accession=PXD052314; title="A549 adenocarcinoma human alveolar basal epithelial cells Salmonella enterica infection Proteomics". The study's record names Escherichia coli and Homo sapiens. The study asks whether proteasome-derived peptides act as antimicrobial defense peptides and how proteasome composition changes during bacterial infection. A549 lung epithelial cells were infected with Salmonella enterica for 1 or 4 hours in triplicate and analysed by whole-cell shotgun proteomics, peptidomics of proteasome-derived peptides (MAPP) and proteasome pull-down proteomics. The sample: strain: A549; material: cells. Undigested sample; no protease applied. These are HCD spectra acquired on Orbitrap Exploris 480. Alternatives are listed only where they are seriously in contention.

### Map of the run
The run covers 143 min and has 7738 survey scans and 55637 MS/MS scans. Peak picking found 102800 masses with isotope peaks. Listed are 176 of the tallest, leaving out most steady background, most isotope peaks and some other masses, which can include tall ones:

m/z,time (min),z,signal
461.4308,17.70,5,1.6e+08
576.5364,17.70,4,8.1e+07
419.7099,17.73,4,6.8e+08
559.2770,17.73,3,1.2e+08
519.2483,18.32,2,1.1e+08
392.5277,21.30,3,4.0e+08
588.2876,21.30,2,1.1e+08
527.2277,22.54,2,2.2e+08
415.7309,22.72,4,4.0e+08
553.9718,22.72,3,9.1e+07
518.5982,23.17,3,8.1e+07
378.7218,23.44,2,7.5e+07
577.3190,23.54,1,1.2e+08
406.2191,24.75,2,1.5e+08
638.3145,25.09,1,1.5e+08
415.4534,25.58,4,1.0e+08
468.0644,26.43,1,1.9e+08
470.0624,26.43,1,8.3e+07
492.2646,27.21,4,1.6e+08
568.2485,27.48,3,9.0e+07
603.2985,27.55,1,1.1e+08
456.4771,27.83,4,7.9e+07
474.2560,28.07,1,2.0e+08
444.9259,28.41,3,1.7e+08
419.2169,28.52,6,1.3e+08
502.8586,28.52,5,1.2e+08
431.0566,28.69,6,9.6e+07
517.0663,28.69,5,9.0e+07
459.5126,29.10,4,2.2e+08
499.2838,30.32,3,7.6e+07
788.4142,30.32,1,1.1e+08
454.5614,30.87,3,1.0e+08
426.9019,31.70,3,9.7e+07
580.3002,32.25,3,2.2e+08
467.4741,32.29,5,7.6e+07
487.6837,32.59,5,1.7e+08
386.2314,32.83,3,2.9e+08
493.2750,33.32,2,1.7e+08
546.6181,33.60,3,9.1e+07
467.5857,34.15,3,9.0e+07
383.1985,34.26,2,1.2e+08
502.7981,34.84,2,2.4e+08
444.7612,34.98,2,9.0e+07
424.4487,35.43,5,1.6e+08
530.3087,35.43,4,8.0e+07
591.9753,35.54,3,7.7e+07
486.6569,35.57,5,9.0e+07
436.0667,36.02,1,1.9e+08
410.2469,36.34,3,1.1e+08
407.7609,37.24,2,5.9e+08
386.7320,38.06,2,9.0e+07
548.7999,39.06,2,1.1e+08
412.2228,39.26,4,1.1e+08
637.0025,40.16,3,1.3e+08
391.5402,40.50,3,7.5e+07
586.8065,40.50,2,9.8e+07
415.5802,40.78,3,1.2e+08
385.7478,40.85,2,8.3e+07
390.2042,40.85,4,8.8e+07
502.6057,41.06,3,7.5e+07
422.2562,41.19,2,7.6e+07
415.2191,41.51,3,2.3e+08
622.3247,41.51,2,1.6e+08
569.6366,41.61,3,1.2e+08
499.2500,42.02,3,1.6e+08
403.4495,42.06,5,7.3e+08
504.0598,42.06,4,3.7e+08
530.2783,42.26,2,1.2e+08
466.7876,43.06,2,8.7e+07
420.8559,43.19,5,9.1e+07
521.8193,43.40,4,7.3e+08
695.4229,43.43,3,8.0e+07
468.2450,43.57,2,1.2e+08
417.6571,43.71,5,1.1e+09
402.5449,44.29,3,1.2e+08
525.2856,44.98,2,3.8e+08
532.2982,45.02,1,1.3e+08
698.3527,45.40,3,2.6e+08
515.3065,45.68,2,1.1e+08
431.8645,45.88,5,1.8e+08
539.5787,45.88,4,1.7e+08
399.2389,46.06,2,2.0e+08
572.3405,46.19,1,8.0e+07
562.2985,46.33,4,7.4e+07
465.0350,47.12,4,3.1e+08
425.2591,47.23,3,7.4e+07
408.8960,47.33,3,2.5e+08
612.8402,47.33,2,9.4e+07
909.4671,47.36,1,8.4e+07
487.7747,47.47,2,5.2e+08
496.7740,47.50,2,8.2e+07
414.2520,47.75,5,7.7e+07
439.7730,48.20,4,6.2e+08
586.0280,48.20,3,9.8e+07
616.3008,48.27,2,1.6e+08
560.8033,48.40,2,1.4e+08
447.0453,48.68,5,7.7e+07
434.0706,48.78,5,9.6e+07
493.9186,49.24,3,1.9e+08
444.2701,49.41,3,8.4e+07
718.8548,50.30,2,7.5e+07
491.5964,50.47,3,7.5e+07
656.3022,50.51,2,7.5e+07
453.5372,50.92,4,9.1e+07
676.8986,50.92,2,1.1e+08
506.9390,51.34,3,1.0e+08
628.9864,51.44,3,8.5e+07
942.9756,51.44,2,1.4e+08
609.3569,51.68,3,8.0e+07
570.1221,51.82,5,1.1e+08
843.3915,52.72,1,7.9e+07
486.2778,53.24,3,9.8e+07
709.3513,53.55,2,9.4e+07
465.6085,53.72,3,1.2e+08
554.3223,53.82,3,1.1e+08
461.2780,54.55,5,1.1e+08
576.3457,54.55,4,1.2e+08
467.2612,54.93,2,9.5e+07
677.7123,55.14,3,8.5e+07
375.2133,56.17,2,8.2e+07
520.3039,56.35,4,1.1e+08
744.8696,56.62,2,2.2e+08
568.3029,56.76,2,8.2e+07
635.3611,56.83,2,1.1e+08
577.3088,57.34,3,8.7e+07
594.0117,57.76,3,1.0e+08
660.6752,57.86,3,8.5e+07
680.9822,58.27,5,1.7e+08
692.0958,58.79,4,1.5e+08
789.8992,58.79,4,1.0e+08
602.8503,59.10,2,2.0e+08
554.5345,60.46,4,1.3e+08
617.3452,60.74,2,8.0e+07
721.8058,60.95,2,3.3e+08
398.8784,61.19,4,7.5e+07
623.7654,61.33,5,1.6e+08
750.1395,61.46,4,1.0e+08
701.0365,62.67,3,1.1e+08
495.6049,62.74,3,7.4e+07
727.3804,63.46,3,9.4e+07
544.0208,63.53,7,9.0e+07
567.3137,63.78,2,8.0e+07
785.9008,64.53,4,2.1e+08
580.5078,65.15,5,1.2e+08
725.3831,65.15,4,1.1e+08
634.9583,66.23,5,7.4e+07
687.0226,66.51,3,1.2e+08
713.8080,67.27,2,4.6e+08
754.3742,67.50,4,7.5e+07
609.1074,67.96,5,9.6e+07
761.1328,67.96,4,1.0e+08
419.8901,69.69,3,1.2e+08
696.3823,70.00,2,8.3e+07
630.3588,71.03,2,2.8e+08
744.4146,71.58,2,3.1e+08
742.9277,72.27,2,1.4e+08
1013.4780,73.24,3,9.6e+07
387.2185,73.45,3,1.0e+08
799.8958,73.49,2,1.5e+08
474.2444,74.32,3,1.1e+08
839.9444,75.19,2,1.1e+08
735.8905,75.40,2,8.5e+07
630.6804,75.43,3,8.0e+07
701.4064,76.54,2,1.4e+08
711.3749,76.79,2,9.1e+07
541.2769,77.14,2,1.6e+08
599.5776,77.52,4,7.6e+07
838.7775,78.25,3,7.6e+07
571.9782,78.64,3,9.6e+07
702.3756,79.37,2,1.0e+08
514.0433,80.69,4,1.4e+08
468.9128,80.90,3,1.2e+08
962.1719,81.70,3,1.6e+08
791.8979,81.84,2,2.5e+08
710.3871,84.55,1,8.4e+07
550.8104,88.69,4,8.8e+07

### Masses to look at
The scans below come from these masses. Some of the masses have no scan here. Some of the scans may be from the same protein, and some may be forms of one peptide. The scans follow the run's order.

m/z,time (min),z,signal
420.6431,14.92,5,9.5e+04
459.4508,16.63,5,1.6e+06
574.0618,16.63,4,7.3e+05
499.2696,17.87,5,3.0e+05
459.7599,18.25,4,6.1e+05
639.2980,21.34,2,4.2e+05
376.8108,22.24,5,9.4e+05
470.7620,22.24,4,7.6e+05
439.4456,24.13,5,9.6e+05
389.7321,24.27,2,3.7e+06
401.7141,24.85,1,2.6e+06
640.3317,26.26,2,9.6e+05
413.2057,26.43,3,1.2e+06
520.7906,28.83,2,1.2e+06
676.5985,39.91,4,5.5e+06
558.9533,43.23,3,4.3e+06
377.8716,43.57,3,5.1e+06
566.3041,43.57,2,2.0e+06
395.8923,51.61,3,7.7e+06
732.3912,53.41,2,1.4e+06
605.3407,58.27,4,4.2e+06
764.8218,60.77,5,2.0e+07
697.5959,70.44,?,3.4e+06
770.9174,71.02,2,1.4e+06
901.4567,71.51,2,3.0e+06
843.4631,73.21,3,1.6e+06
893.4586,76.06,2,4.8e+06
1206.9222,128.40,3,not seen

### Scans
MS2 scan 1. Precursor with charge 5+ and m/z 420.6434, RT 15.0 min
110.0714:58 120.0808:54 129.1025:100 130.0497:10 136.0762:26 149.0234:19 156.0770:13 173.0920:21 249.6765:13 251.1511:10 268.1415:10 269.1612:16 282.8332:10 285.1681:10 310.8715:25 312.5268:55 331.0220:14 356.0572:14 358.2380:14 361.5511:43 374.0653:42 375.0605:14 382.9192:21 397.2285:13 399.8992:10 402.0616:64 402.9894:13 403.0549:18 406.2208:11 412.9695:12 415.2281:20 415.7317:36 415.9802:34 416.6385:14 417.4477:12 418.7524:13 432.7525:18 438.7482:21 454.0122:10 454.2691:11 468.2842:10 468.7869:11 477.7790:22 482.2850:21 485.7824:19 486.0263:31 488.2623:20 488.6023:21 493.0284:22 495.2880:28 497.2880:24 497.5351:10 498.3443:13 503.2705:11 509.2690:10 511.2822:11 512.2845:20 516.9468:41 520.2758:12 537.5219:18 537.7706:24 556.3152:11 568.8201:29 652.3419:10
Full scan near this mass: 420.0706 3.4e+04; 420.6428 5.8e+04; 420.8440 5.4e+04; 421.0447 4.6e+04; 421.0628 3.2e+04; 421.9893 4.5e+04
Plausible peptides:
1. TRGHRGKAVFLARDKHHL (0.90)
Protein: N-acetylaspartylglutamate synthase A (RIMKLA, Q8IXN7) (or a close relative)
Interpreted peaks: 269.1612 is y2+ | 406.2208 is y3+ | 136.0762 is y3+++ | 438.7482 is y7++ | 495.2880 is y8++ | 568.8201 is y9++ | 397.2285 is b7++ | 432.7525 is b8++ | 482.2850 is b9++ | 251.1511 is y2-H2O+ | 110.0714 is imm(H) | 120.0808 is imm(F)

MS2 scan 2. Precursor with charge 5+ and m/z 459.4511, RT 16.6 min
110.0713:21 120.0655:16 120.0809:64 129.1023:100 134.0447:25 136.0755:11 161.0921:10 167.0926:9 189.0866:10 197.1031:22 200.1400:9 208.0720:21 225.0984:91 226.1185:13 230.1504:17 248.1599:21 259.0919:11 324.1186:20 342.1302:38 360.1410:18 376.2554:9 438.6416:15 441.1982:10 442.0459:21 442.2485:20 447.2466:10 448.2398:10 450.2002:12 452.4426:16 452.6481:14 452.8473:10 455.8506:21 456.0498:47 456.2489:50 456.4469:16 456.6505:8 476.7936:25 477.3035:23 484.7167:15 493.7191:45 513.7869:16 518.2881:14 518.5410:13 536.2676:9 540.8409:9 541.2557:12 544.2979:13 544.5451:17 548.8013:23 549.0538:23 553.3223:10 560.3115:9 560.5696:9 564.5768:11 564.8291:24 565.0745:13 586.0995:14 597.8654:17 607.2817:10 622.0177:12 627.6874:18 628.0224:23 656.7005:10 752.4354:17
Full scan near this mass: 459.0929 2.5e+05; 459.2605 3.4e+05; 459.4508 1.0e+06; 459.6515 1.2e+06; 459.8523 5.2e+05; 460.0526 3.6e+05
Plausible peptides:
1. SHSTQSRDSINKAKYLTKKT (0.99)
Protein: DNA polymerase delta subunit 2 (POLD2, P49005)
Interpreted peaks: 120.0655 is y1+ | 248.1599 is y2+ | 376.2554 is y3+ | 477.3035 is y4+ | 476.7936 is y8++ | 540.8409 is y9++ | 597.8654 is y10++ | 627.6874 is y16+++ | 442.0459 is y19^5 | 225.0984 is b2+ | 450.2002 is b8++ | 493.7191 is b9++ | 607.2817 is b11++ | 230.1504 is y2-H2O+ | 441.1982 is b8-H2O++ | 484.7167 is b9-H2O++ | 541.2557 is b10-H2O++ | 197.1031 is a2+ | 455.8506 is precursor-H2O^5 | 456.0498 is precursor-NH3^5 | 110.0713 is imm(H) | 136.0755 is imm(Y) | 442.2485 is y19^5 M+1 | 456.2489 is precursor-NH3^5 M+1 | 456.4469 is precursor-NH3^5 M+2 | 456.6505 is precursor-NH3^5 M+3 | 628.0224 is y16+++ M+1

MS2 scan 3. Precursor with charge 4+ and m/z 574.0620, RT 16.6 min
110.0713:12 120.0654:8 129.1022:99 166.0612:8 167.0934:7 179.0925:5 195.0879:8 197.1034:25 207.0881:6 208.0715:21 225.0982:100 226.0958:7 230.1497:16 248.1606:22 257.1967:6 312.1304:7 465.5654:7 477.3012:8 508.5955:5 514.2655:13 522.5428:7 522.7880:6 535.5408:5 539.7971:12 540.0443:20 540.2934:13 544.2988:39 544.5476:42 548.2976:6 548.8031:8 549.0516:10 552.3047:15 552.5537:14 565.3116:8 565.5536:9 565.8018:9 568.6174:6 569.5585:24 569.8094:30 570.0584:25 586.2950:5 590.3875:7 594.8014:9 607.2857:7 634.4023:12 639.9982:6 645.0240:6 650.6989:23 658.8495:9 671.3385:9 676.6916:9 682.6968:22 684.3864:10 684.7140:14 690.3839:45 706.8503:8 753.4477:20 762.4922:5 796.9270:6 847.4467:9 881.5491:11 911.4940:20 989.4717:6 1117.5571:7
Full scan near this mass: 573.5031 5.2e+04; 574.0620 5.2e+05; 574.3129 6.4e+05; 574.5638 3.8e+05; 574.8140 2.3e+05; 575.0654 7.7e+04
Same neutral mass as scan 2, in a different charge state and at about the same time. Recurring here: that scan's b2+, b11++, y1+, y2+ and y4+.
Plausible peptides:
1. SHSTQSRDSINKAKYLTKKT (0.99)
Protein: DNA polymerase delta subunit 2 (POLD2, P49005)
Interpreted peaks: 120.0654 is y1+ | 248.1606 is y2+ | 477.3012 is y4+ | 590.3875 is y5+ | 753.4477 is y6+ | 881.5491 is y7+ | 690.3839 is y18+++ | 552.3047 is y19++++ | 225.0982 is b2+ | 312.1304 is b3+ | 607.2857 is b11++ | 706.8503 is b13++ | 514.2655 is b14+++ | 568.6174 is b15+++ | 639.9982 is b17+++ | 682.6968 is b18+++ | 230.1497 is y2-H2O+ | 207.0881 is b2-H2O+ | 197.1034 is a2+ | 569.5585 is precursor-H2O++++ | 569.8094 is precursor-NH3++++ | 257.1967 is int KK | 110.0713 is imm(H) | 552.5537 is y19++++ M+1 | 570.0584 is precursor-NH3++++ M+1

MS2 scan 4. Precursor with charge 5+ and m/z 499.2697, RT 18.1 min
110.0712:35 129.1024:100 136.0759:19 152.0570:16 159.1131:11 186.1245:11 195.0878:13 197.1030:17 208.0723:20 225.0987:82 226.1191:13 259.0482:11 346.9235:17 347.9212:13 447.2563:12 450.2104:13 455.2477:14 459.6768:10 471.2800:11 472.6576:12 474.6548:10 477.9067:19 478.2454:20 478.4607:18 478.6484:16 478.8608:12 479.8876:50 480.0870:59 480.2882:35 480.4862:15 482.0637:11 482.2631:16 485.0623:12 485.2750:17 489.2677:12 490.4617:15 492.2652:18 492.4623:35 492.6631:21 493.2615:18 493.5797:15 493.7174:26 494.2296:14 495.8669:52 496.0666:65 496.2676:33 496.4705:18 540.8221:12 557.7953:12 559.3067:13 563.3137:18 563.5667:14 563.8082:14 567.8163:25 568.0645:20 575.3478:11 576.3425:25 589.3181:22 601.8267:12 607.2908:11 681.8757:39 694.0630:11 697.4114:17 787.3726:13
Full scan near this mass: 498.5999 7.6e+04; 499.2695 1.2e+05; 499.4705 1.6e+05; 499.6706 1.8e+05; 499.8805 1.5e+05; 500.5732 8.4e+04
Relative to scan 2, this peptide measures about 199.09 Da heavier. Recurring here: scan 2's b2+, b8++, b9++ and b11++. Moved by the same mass, divided by the ion's charge: that scan's y2+ to 447.2563 (y4+ here), y3+ to 575.3478 (y5+ here), y8++ to 576.3425 (y10++ here), y10++ to 697.4114 (y12++ here), y16+++ to 694.0630 (y18+++ here).
Plausible peptides:
1. SHSTQSRDSINKAKYLTKKTQA (0.90)
Protein: DNA polymerase delta subunit 2 (POLD2, P49005)
Interpreted peaks: 447.2563 is y4+ | 575.3478 is y5+ | 540.8221 is y9++ | 576.3425 is y10++ | 697.4114 is y12++ | 694.0630 is y18+++ | 225.0987 is b2+ | 450.2104 is b8++ | 493.7174 is b9++ | 607.2908 is b11++ | 197.1030 is a2+ | 495.8669 is precursor-NH3^5 | 110.0712 is imm(H) | 136.0759 is imm(Y) | 496.0666 is precursor-NH3^5 M+1 | 496.2676 is precursor-NH3^5 M+2 | 496.4705 is precursor-NH3^5 M+3

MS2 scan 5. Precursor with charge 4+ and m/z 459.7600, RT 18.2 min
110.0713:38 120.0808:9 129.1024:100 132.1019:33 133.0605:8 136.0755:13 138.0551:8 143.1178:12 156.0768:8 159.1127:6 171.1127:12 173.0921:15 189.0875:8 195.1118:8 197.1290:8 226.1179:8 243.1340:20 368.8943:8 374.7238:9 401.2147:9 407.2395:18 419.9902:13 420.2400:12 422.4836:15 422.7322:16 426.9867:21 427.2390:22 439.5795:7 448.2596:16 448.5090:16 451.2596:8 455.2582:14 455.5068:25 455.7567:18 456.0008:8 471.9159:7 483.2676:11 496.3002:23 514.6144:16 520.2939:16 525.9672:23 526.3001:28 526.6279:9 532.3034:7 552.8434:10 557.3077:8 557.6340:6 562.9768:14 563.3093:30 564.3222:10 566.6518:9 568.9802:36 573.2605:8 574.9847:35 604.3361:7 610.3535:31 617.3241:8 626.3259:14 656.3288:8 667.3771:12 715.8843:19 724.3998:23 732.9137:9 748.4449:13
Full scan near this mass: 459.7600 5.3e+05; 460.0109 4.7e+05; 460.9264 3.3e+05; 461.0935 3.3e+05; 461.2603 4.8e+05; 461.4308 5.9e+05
Plausible peptides:
1. TRGLAHRAKLDNNKEL (0.90)
Protein: Isocitrate dehydrogenase [NADP] cytoplasmic (IDH1, O75874)
Interpreted peaks: 132.1019 is y1+ | 617.3241 is y5+ | 496.3002 is b9++ | 552.8434 is b10++ | 368.8943 is b10+++ | 610.3535 is b11++ | 407.2395 is b11+++ | 667.3771 is b12++ | 724.3998 is b13++ | 483.2676 is b13+++ | 525.9672 is b14+++ | 568.9802 is b15+++ | 243.1340 is y2-H2O+ | 715.8843 is b13-NH3++ | 455.2582 is precursor-H2O++++ | 455.5068 is precursor-NH3++++ | 110.0713 is imm(H) | 455.7567 is precursor-NH3++++ M+1 | 526.3001 is b14+++ M+1

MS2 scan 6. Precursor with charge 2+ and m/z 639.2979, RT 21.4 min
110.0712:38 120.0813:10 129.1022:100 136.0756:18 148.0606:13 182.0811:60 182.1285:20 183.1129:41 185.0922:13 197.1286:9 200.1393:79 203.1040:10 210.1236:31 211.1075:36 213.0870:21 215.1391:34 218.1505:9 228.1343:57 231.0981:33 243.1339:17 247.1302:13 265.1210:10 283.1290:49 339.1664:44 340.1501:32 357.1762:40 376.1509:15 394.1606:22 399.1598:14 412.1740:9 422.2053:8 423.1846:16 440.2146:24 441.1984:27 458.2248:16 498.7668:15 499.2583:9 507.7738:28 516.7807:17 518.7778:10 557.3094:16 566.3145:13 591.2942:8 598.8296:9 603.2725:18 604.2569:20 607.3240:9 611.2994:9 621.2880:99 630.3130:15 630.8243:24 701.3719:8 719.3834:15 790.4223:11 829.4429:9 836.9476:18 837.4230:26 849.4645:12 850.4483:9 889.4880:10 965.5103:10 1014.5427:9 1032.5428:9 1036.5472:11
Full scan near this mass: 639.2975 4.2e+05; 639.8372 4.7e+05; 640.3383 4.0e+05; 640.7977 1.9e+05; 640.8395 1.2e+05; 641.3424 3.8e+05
Plausible peptides: not identified

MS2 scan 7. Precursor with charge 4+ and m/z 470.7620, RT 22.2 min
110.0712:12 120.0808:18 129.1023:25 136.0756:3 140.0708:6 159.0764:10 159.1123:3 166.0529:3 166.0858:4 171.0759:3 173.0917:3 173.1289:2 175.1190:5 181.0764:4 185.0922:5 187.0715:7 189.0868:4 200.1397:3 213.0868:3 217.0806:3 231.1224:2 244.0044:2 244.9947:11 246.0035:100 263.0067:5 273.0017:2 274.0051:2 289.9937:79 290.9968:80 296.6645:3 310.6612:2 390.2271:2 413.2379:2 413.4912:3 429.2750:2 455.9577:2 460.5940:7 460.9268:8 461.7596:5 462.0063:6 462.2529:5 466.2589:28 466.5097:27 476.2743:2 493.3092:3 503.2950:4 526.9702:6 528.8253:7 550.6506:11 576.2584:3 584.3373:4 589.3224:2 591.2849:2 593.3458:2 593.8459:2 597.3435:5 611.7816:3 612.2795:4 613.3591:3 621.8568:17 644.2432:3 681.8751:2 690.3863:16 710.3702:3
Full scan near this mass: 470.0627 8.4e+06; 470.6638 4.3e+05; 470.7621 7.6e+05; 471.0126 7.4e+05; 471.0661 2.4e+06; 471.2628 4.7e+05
Plausible peptides:
1. ETAAKHGEAQVKIWRR (0.99)
Protein: Probable phosphoglycerate mutase 4 (PGAM4, Q8N0Y7) (or a close relative)
Interpreted peaks: 175.1190 is y1+ | 429.2750 is y6++ | 493.3092 is y7++ | 528.8253 is y8++ | 593.3458 is y9++ | 621.8568 is y10++ | 690.3863 is y11++ | 460.5940 is y11+++ | 503.2950 is y12+++ | 526.9702 is y13+++ | 550.6506 is y14+++ | 413.2379 is y14++++ | 584.3373 is y15+++ | 613.3591 is y4-NH3+ | 681.8751 is y11-NH3++ | 213.0868 is b2-H2O+ | 310.6612 is b6-H2O++ | 466.2589 is precursor-H2O++++ | 466.5097 is precursor-NH3++++ | 110.0712 is imm(H) | 413.4912 is y14++++ M+1 | 460.9268 is y11+++ M+1 | 593.8459 is y9++ M+1

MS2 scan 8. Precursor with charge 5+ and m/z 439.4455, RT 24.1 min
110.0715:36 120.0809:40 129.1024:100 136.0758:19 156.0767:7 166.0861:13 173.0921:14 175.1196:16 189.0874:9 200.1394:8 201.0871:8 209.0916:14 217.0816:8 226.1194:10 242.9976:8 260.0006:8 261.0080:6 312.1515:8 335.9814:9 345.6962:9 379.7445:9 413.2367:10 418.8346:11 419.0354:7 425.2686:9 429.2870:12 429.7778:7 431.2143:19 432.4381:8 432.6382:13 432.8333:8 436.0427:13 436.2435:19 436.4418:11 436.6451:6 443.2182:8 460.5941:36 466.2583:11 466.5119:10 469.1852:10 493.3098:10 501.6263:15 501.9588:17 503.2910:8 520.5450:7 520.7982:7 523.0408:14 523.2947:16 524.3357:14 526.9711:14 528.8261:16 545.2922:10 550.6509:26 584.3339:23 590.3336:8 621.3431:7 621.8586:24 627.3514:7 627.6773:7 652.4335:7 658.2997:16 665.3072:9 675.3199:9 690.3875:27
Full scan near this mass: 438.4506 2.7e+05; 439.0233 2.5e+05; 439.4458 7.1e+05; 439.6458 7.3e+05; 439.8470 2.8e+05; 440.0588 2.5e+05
Relative to scan 7, the neutral mass is about 313.17 Da heavier. The peaks in common include scan 7's y8++, y10++, y11++, y11+++, y12+++, y13+++, y14+++ and y15+++.
Plausible peptides:
1. NKAETAAKHGEAQVKIWRR (0.99)
Protein: Probable phosphoglycerate mutase 4 (PGAM4, Q8N0Y7) (or a close relative)
Interpreted peaks: 175.1196 is y1+ | 379.7445 is y5++ | 493.3098 is y7++ | 528.8261 is y8++ | 621.8586 is y10++ | 690.3875 is y11++ | 460.5941 is y11+++ | 503.2910 is y12+++ | 526.9711 is y13+++ | 550.6509 is y14+++ | 584.3339 is y15+++ | 627.3514 is y16+++ | 226.1194 is b2-NH3+ | 436.0427 is precursor-NH3^5 | 110.0715 is imm(H) | 436.2435 is precursor-NH3^5 M+1 | 436.4418 is precursor-NH3^5 M+2 | 436.6451 is precursor-NH3^5 M+3

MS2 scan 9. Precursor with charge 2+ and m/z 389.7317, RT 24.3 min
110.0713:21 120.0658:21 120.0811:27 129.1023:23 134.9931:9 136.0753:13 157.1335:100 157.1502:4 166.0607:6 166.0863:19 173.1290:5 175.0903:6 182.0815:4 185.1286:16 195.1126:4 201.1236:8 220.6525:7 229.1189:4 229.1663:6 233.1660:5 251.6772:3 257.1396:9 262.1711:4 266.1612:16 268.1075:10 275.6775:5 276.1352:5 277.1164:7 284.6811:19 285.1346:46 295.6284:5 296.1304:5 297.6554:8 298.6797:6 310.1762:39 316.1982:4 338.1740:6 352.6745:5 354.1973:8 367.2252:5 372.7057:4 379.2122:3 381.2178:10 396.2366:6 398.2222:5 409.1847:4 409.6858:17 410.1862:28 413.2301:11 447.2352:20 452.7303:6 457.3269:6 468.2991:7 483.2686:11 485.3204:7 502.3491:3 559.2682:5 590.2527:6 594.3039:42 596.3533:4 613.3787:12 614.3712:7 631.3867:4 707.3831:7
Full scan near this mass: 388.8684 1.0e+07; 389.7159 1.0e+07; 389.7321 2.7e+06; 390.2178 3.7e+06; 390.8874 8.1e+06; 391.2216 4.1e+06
Plausible peptides: not identified

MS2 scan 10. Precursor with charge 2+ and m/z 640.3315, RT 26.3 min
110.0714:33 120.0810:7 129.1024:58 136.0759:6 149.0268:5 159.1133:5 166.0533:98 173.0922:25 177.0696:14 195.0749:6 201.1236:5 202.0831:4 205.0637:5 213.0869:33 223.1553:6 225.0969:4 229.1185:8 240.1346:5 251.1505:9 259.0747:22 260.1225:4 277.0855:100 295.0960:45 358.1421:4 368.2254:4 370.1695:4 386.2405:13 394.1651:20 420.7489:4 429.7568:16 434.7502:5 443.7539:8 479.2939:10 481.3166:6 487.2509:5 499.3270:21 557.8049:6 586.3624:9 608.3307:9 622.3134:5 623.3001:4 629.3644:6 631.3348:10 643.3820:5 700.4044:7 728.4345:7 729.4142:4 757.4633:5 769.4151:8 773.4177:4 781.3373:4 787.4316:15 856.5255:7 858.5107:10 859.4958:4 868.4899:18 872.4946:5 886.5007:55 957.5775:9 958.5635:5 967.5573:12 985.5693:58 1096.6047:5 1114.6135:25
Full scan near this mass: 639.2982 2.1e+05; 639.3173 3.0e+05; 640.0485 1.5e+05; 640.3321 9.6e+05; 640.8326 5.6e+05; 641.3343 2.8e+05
Plausible peptides:
1. [+42.0106]-SKKISGGSVVEM[+15.9949] (0.99)
Protein: Isocitrate dehydrogenase [NADP] cytoplasmic (IDH1, O75874)
Interpreted peaks: 166.0533 is y1+ | 295.0960 is y2+ | 394.1651 is y3+ | 781.3373 is y8+ | 386.2405 is b3+ | 499.3270 is b4+ | 586.3624 is b5+ | 643.3820 is b6+ | 700.4044 is b7+ | 787.4316 is b8+ | 886.5007 is b9+ | 443.7539 is b9++ | 985.5693 is b10+ | 1114.6135 is b11+ | 557.8049 is b11++ | 277.0855 is y2-H2O+ | 240.1346 is b2-H2O+ | 368.2254 is b3-H2O+ | 481.3166 is b4-H2O+ | 769.4151 is b8-H2O+ | 868.4899 is b9-H2O+ | 434.7502 is b9-H2O++ | 967.5573 is b10-H2O+ | 1096.6047 is b11-H2O+ | 858.5107 is a9+ | 957.5775 is a10+ | 608.3307 is precursor-CH4SO++ | 201.1236 is int IS | 202.0831 is int SGG | 229.1185 is int VE

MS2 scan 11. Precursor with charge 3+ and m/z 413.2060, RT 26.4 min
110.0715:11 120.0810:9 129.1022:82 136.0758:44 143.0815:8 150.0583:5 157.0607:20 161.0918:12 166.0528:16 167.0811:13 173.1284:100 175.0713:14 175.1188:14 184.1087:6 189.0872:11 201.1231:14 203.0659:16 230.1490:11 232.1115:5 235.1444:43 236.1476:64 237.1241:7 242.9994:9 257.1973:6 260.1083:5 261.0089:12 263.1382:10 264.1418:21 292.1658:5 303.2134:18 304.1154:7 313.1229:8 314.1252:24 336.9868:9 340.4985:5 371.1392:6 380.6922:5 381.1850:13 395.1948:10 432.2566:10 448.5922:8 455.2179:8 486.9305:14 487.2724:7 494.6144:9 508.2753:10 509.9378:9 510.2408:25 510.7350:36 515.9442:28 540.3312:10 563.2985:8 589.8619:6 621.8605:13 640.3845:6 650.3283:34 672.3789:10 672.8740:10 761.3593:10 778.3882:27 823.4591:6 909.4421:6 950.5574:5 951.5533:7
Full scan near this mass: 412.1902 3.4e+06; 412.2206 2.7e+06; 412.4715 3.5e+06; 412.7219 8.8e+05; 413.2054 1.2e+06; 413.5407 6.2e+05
Plausible peptides:
1. SLQMQSMEKR (0.99)
Protein: Ankyrin repeat domain-containing protein 54 (ANKRD54, Q6NXT1)
Interpreted peaks: 175.1188 is y1+ | 303.2134 is y2+ | 432.2566 is y3+ | 563.2985 is y4+ | 650.3283 is y5+ | 778.3882 is y6+ | 455.2179 is y7++ | 201.1231 is b2+ | 761.3593 is y6-NH3+ | 380.6922 is y6-H2O++ | 381.1850 is y6-NH3++ | 510.2408 is y8-H2O++ | 510.7350 is y8-NH3++ | 173.1284 is a2+

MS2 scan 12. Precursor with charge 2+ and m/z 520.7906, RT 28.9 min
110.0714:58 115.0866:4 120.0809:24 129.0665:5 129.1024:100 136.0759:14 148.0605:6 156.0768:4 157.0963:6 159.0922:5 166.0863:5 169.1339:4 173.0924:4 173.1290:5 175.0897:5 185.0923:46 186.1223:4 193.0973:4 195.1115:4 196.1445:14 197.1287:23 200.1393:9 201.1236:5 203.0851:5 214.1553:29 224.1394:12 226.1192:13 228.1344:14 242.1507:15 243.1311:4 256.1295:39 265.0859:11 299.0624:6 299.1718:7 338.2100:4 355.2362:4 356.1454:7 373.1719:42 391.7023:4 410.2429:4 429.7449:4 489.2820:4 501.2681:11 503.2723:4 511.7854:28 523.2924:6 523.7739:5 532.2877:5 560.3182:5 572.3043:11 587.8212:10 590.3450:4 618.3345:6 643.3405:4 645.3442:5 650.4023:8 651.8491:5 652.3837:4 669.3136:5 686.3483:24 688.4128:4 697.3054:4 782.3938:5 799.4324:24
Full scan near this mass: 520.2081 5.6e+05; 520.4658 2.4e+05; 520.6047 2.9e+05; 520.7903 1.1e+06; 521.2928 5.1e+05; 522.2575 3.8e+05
Plausible peptides:
1. QLLNAKPQE (0.99)
Protein: Isoleucine--tRNA ligase, cytoplasmic (IARS1, P41252)
Interpreted peaks: 148.0605 is y1+ | 373.1719 is y3+ | 501.2681 is y4+ | 572.3043 is y5+ | 686.3483 is y6+ | 799.4324 is y7+ | 242.1507 is b2+ | 355.2362 is b3+ | 356.1454 is y3-NH3+ | 391.7023 is y7-NH3++ | 224.1394 is b2-H2O+ | 338.2100 is b3-NH3+ | 523.2924 is b5-NH3+ | 650.4023 is b6-H2O+ | 214.1553 is a2+ | 511.7854 is precursor-H2O++ | 299.1718 is int LNA

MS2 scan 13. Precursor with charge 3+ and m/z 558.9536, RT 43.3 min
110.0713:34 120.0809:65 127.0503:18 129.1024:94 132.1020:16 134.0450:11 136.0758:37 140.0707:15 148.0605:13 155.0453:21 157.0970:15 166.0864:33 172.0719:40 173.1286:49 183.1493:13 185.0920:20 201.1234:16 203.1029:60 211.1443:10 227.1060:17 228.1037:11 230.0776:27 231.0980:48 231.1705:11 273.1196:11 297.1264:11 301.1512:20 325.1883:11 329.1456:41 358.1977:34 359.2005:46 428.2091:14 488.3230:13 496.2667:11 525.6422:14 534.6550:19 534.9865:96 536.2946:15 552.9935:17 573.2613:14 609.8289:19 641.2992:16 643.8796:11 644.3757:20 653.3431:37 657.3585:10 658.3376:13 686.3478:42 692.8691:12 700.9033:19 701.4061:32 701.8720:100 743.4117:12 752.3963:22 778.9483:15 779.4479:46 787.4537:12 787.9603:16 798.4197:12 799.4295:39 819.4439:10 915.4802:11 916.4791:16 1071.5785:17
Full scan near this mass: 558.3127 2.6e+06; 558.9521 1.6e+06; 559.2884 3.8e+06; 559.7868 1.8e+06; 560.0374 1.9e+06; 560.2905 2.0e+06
Plausible peptides:
1. GNTPSFGSKIIRGPED (0.99)
Protein: DNA polymerase delta subunit 2 (POLD2, P49005)
Interpreted peaks: 134.0450 is y1+ | 573.2613 is y5+ | 686.3478 is y6+ | 799.4295 is y7+ | 1071.5785 is y10+ | 536.2946 is y10++ | 609.8289 is y11++ | 653.3431 is y12++ | 701.8720 is y13++ | 752.3963 is y14++ | 172.0719 is b2+ | 273.1196 is b3+ | 692.8691 is y13-H2O++ | 155.0453 is b2-NH3+ | 120.0809 is imm(F)

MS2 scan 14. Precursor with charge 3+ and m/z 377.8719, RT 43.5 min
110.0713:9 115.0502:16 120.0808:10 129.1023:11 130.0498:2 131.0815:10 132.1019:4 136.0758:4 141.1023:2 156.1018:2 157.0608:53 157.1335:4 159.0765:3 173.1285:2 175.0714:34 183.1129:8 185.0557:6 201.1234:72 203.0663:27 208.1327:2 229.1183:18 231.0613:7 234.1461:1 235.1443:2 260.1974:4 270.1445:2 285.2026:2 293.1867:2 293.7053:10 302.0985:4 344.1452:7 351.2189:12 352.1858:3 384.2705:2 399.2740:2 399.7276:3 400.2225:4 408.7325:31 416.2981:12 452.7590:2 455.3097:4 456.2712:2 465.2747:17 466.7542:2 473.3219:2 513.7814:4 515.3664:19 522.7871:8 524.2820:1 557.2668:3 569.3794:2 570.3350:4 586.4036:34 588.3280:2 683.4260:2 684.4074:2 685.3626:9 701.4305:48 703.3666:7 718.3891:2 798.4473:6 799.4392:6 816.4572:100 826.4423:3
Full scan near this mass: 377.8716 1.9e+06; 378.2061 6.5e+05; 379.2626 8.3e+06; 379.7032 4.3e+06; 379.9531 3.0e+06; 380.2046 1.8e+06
Plausible peptides:
1. SDIDDAVRKL (0.99)
Protein: Activated RNA polymerase II transcriptional coactivator p15 (SUB1, P53999)
Interpreted peaks: 132.1019 is y1+ | 260.1974 is y2+ | 416.2981 is y3+ | 515.3664 is y4+ | 586.4036 is y5+ | 293.7053 is y5++ | 701.4305 is y6+ | 351.2189 is y6++ | 816.4572 is y7+ | 408.7325 is y7++ | 465.2747 is y8++ | 522.7871 is y9++ | 203.0663 is b2+ | 399.2740 is y3-NH3+ | 569.3794 is y5-NH3+ | 683.4260 is y6-H2O+ | 684.4074 is y6-NH3+ | 798.4473 is y7-H2O+ | 399.7276 is y7-H2O++ | 400.2225 is y7-NH3++ | 456.2712 is y8-H2O++ | 513.7814 is y9-H2O++ | 185.0557 is b2-H2O+ | 175.0714 is a2+ | 201.1234 is int DI-CO | 229.1183 is int DI | 231.0613 is int DD | 285.2026 is int RK | 302.0985 is int DDA | 344.1452 is int DID | 384.2705 is int VRK | 455.3097 is int AVRK

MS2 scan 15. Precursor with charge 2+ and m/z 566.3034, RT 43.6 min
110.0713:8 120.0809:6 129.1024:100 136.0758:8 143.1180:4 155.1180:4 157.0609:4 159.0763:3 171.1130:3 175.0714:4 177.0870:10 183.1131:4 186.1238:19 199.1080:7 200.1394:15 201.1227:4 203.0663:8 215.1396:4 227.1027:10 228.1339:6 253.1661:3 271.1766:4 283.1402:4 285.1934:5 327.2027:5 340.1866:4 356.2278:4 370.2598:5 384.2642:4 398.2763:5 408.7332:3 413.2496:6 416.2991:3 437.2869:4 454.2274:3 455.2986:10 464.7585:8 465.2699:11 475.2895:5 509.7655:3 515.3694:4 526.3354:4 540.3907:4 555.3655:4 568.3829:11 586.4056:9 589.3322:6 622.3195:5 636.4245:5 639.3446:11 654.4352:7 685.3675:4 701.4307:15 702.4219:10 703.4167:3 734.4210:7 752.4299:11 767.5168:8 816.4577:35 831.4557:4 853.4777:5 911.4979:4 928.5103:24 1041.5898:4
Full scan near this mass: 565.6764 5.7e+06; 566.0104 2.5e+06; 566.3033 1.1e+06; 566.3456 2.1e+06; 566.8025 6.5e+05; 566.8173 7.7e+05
The same neutral mass as scan 14, at another charge and at about the same time. Shared peaks include that scan's b2+, y3+, y4+, y5+, y6+, y7+, y7++ and y8++.
Plausible peptides:
1. SDIDDAVRKL (0.99)
Protein: Activated RNA polymerase II transcriptional coactivator p15 (SUB1, P53999)
Interpreted peaks: 416.2991 is y3+ | 515.3694 is y4+ | 586.4056 is y5+ | 701.4307 is y6+ | 816.4577 is y7+ | 408.7332 is y7++ | 465.2699 is y8++ | 203.0663 is b2+ | 285.1934 is y5-NH3++ | 175.0714 is a2+

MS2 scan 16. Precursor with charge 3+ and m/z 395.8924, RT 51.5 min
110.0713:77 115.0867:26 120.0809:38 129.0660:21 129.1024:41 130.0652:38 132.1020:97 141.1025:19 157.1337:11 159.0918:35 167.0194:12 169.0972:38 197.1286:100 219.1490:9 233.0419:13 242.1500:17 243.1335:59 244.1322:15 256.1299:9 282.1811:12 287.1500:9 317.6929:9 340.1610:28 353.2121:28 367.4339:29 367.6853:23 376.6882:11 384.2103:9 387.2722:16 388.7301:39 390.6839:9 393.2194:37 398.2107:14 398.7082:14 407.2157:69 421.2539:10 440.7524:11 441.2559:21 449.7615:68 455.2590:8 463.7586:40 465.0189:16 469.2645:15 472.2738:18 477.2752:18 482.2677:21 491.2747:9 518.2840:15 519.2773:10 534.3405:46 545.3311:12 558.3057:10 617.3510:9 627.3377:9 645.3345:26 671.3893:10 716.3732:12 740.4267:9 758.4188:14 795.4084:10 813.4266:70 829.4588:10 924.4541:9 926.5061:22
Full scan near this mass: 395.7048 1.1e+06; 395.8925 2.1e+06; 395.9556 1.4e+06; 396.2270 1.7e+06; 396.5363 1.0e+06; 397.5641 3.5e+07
Plausible peptides:
1. GLAAAFNAPLAGI (0.95)
Protein: H(+)/Cl(-) exchange transporter ClcA (clcA, P58244, Escherichia coli)
Interpreted peaks: 132.1020 is y1+ | 242.1500 is b3+ | 645.3345 is b7+ | 716.3732 is b8+ | 813.4266 is b9+ | 926.5061 is b10+ | 795.4084 is b9-H2O+ | 120.0809 is imm(F)

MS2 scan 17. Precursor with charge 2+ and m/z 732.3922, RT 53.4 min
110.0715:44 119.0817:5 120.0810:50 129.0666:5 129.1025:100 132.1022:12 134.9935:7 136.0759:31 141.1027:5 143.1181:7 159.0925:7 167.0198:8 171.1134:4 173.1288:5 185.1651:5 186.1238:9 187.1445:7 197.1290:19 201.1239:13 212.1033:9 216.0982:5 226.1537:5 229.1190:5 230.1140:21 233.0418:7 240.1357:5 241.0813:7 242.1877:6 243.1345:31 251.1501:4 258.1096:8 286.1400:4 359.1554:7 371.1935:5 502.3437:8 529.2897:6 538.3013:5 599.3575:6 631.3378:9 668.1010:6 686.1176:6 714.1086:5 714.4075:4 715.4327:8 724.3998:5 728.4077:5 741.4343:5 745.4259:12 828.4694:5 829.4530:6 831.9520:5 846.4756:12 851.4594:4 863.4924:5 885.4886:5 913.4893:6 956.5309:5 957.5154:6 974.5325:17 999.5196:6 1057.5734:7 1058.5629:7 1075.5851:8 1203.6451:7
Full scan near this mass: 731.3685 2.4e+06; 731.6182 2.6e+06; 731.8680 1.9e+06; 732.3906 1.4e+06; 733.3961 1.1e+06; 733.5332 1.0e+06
Plausible peptides:
1. KLFLNETQTQEI (0.99)
Protein: Isoleucine--tRNA ligase, cytoplasmic (IARS1, P41252)
Interpreted peaks: 132.1022 is y1+ | 242.1877 is b2+ | 502.3437 is b4+ | 745.4259 is b6+ | 846.4756 is b7+ | 974.5325 is b8+ | 1075.5851 is b9+ | 538.3013 is b9++ | 1203.6451 is b10+ | 243.1345 is y2-H2O+ | 371.1935 is y3-H2O+ | 599.3575 is b5-NH3+ | 728.4077 is b6-NH3+ | 828.4694 is b7-H2O+ | 829.4530 is b7-NH3+ | 956.5309 is b8-H2O+ | 957.5154 is b8-NH3+ | 1057.5734 is b9-H2O+ | 1058.5629 is b9-NH3+ | 529.2897 is b9-H2O++ | 359.1554 is int ETQ | 120.0810 is imm(F)

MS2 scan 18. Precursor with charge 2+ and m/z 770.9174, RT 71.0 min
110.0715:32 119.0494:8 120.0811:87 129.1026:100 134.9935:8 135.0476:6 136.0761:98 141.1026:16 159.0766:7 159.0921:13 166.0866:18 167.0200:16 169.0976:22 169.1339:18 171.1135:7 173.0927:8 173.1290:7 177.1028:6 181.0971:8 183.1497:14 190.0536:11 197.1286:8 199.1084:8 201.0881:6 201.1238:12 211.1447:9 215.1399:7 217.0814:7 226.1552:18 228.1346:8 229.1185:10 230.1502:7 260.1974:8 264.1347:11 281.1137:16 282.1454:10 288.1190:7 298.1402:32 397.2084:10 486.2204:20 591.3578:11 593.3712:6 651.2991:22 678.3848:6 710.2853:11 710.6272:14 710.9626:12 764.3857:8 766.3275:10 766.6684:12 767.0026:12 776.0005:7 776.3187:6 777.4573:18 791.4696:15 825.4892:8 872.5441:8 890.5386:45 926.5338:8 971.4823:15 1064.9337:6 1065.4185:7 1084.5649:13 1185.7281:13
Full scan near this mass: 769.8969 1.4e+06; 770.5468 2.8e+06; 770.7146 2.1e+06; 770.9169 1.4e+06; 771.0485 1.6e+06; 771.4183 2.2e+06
Plausible peptides:
1. KTVYVSVLPTTADF (0.99)
Protein: Isoleucine--tRNA ligase, cytoplasmic (IARS1, P41252)
Interpreted peaks: 166.0866 is y1+ | 281.1137 is y2+ | 651.2991 is y6+ | 764.3857 is y7+ | 230.1502 is b2+ | 591.3578 is b5+ | 678.3848 is b6+ | 777.4573 is b7+ | 890.5386 is b8+ | 288.1190 is int TAD | 486.2204 is int PTTAD | 120.0811 is imm(F) | 136.0761 is imm(Y)

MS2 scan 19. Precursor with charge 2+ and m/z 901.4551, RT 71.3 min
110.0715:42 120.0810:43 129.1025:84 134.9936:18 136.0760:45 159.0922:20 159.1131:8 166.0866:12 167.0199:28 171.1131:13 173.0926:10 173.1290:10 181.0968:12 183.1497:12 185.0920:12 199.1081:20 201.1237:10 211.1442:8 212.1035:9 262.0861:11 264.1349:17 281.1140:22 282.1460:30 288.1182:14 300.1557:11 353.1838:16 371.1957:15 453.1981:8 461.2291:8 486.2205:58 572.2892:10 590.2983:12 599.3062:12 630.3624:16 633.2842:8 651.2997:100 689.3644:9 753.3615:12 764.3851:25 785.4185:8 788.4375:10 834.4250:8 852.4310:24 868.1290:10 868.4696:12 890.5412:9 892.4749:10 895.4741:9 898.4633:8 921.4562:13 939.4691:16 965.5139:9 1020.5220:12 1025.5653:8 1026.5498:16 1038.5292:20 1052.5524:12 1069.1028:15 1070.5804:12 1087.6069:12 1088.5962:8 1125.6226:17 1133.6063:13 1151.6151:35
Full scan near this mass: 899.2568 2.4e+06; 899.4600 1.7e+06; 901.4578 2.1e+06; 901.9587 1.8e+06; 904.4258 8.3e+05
Against scan 18, this peptide measures about 261.08 Da heavier. Recurring here: that scan's y1+, y2+, y6+ and y7+. Moved by the same mass: scan 18's b5+ to 852.4310 (b7+ here), b6+ to 939.4691 (b8+ here), b7+ to 1038.5292 (b9+ here), b8+ to 1151.6151 (b10+ here).
Plausible peptides:
1. NM[+15.9949]KTVYVSVLPTTADF (0.99)
Protein: Isoleucine--tRNA ligase, cytoplasmic (IARS1, P41252)
Interpreted peaks: 166.0866 is y1+ | 281.1140 is y2+ | 453.1981 is y4+ | 651.2997 is y6+ | 764.3851 is y7+ | 262.0861 is b2+ | 590.2983 is b5+ | 753.3615 is b6+ | 852.4310 is b7+ | 939.4691 is b8+ | 1038.5292 is b9+ | 1151.6151 is b10+ | 633.2842 is y6-H2O+ | 572.2892 is b5-H2O+ | 689.3644 is b6-CH4SO+ | 834.4250 is b7-H2O+ | 921.4562 is b8-H2O+ | 461.2291 is b8-H2O++ | 1020.5220 is b9-H2O+ | 1133.6063 is b10-H2O+ | 282.1460 is int PTT-H2O | 288.1182 is int TAD | 300.1557 is int PTT | 371.1957 is int PTTA | 486.2205 is int PTTAD | 120.0810 is imm(F) | 136.0760 is imm(Y)

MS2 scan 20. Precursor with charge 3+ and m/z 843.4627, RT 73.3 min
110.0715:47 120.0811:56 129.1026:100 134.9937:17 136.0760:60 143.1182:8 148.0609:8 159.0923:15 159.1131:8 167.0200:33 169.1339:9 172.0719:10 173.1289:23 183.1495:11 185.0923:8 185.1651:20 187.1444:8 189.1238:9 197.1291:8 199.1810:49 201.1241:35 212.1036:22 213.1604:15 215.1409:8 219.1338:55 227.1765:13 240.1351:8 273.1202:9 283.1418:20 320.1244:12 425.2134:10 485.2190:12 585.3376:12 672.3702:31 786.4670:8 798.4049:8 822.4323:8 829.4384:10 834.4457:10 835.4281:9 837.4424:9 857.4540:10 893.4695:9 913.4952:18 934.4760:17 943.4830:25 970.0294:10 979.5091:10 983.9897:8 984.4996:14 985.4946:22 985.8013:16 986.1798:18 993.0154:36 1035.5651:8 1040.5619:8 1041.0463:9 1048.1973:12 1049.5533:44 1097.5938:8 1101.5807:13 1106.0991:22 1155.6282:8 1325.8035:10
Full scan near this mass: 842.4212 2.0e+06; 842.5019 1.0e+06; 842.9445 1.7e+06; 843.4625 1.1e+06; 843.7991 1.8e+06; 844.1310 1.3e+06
Plausible peptides:
1. GNTPSFGSKIIRGPEDQTVLLVTV (0.90)
Protein: DNA polymerase delta subunit 2 (POLD2, P49005)
Interpreted peaks: 219.1338 is y2+ | 172.0719 is b2+ | 273.1202 is b3+ | 943.4830 is b18++ | 993.0154 is b19++ | 1049.5533 is b20++ | 1106.0991 is b21++ | 1155.6282 is b22++ | 201.1241 is y2-H2O+ | 934.4760 is b18-H2O++ | 983.9897 is b19-H2O++ | 984.4996 is b19-NH3++ | 1040.5619 is b20-H2O++ | 1041.0463 is b20-NH3++ | 1097.5938 is b21-NH3++ | 120.0811 is imm(F)

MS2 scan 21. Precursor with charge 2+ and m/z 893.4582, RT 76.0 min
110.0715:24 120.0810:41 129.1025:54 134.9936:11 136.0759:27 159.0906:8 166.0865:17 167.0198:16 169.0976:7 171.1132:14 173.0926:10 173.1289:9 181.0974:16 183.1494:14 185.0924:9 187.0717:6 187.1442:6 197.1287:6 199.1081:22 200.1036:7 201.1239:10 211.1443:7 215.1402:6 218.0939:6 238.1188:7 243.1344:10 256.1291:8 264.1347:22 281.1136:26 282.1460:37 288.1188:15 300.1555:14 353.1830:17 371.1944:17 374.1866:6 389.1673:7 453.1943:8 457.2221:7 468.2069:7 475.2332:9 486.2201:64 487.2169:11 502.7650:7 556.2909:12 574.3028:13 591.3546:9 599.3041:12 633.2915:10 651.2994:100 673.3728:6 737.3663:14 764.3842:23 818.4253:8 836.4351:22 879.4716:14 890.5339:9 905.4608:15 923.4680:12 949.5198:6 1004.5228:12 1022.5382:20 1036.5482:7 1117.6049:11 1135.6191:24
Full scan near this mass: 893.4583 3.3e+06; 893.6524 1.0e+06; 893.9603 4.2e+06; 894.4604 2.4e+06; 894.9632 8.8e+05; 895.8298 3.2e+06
Relative to scan 19, the neutral mass is about 15.99 Da lighter. Shared peaks include that scan's y1+, y2+, y4+, y6+ and y7+. Shifted by that mass: scan 19's b5+ to 574.3028, b6+ to 737.3663, b7+ to 836.4351, b8+ to 923.4680, b9+ to 1022.5382.
Plausible peptides:
1. NMKTVYVSVLPTTADF (0.99)
Protein: Isoleucine--tRNA ligase, cytoplasmic (IARS1, P41252)
Interpreted peaks: 166.0865 is y1+ | 281.1136 is y2+ | 453.1943 is y4+ | 651.2994 is y6+ | 764.3842 is y7+ | 374.1866 is b3+ | 475.2332 is b4+ | 574.3028 is b5+ | 737.3663 is b6+ | 836.4351 is b7+ | 923.4680 is b8+ | 1022.5382 is b9+ | 1135.6191 is b10+ | 633.2915 is y6-H2O+ | 457.2221 is b4-H2O+ | 556.2909 is b5-H2O+ | 818.4253 is b7-H2O+ | 905.4608 is b8-H2O+ | 1004.5228 is b9-H2O+ | 502.7650 is b9-H2O++ | 1117.6049 is b10-H2O+ | 218.0939 is a2+ | 171.1132 is int PT-CO | 173.0926 is int TA | 173.1289 is int TV-CO | 181.0974 is int PT-H2O | 183.1494 is int LP-CO | 187.0717 is int AD | 199.1081 is int PT | 201.1239 is int TV | 211.1443 is int LP | 282.1460 is int PTT-H2O | 288.1188 is int TAD | 300.1555 is int PTT | 371.1944 is int PTTA | 389.1673 is int TTAD | 486.2201 is int PTTAD | 120.0810 is imm(F) | 136.0759 is imm(Y)

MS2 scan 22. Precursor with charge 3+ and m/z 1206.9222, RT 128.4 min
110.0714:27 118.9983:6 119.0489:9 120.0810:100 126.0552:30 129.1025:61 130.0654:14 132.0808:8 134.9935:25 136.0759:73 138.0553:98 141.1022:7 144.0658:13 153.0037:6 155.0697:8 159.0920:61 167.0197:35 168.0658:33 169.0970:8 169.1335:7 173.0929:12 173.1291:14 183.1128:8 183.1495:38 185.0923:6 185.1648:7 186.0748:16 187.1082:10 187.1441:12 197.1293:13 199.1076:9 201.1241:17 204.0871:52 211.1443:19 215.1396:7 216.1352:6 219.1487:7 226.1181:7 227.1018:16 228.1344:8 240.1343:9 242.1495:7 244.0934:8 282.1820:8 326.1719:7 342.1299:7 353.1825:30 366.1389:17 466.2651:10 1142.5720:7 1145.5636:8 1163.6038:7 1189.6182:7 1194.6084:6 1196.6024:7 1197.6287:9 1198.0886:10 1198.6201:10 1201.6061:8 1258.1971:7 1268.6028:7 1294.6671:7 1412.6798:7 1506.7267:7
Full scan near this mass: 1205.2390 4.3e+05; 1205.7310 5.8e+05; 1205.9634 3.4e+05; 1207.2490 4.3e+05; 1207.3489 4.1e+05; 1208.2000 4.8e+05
Plausible peptides: no confident match

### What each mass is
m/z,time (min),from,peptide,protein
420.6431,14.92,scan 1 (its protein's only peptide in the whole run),TRGHRGKAVFLARDKHHL,RIMKLA (or a close relative) (rests on one peptide)
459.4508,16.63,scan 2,SHSTQSRDSINKAKYLTKKT,POLD2
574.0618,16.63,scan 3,SHSTQSRDSINKAKYLTKKT,POLD2
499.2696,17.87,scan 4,SHSTQSRDSINKAKYLTKKTQA,POLD2
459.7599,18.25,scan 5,TRGLAHRAKLDNNKEL,IDH1
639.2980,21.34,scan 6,unknown,-
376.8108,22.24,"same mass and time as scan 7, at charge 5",ETAAKHGEAQVKIWRR,PGAM4 (or a close relative)
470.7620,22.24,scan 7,ETAAKHGEAQVKIWRR,PGAM4 (or a close relative)
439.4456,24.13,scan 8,NKAETAAKHGEAQVKIWRR,PGAM4 (or a close relative)
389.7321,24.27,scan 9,unknown,-
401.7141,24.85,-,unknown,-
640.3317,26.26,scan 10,[+42.0106]-SKKISGGSVVEM[+15.9949],IDH1
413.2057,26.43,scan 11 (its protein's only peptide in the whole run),SLQMQSMEKR,ANKRD54 (rests on one peptide)
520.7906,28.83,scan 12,QLLNAKPQE,IARS1
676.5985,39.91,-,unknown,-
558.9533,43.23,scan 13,GNTPSFGSKIIRGPED,POLD2
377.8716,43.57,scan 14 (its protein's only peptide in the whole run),SDIDDAVRKL,SUB1 (rests on one peptide)
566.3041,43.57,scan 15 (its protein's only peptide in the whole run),SDIDDAVRKL,SUB1 (rests on one peptide)
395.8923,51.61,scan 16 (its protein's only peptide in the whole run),GLAAAFNAPLAGI,clcA (rests on one peptide)
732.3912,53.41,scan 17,KLFLNETQTQEI,IARS1
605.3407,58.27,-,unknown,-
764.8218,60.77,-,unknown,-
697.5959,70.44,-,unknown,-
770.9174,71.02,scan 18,KTVYVSVLPTTADF,IARS1
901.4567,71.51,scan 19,NM[+15.9949]KTVYVSVLPTTADF,IARS1
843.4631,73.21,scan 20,GNTPSFGSKIIRGPEDQTVLLVTV,POLD2
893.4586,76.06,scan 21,NMKTVYVSVLPTTADF,IARS1
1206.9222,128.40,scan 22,unknown,-

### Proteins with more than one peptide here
- Scans 2, 3, 4, 13 and 20: 4 peptides of DNA polymerase delta subunit 2 (POLD2, P49005). These scans cover residues 249-270 and 405-428 of its 469 residues.
- Scans 5 and 10: 2 peptides of Isocitrate dehydrogenase [NADP] cytoplasmic (IDH1, O75874). These scans cover residues 2-13 and 337-352 of its 414 residues.
- Scans 7 and 8: 2 peptides of Probable phosphoglycerate mutase 4 (PGAM4, Q8N0Y7). These scans cover residues 99-117 of its 254 residues. Each could also come from a close relative.
- Scans 12, 17, 18, 19 and 21: 4 peptides of Isoleucine--tRNA ligase, cytoplasmic (IARS1, P41252). These scans cover residues 1177-1185, 1226-1237 and 1247-1262 of its 1262 residues.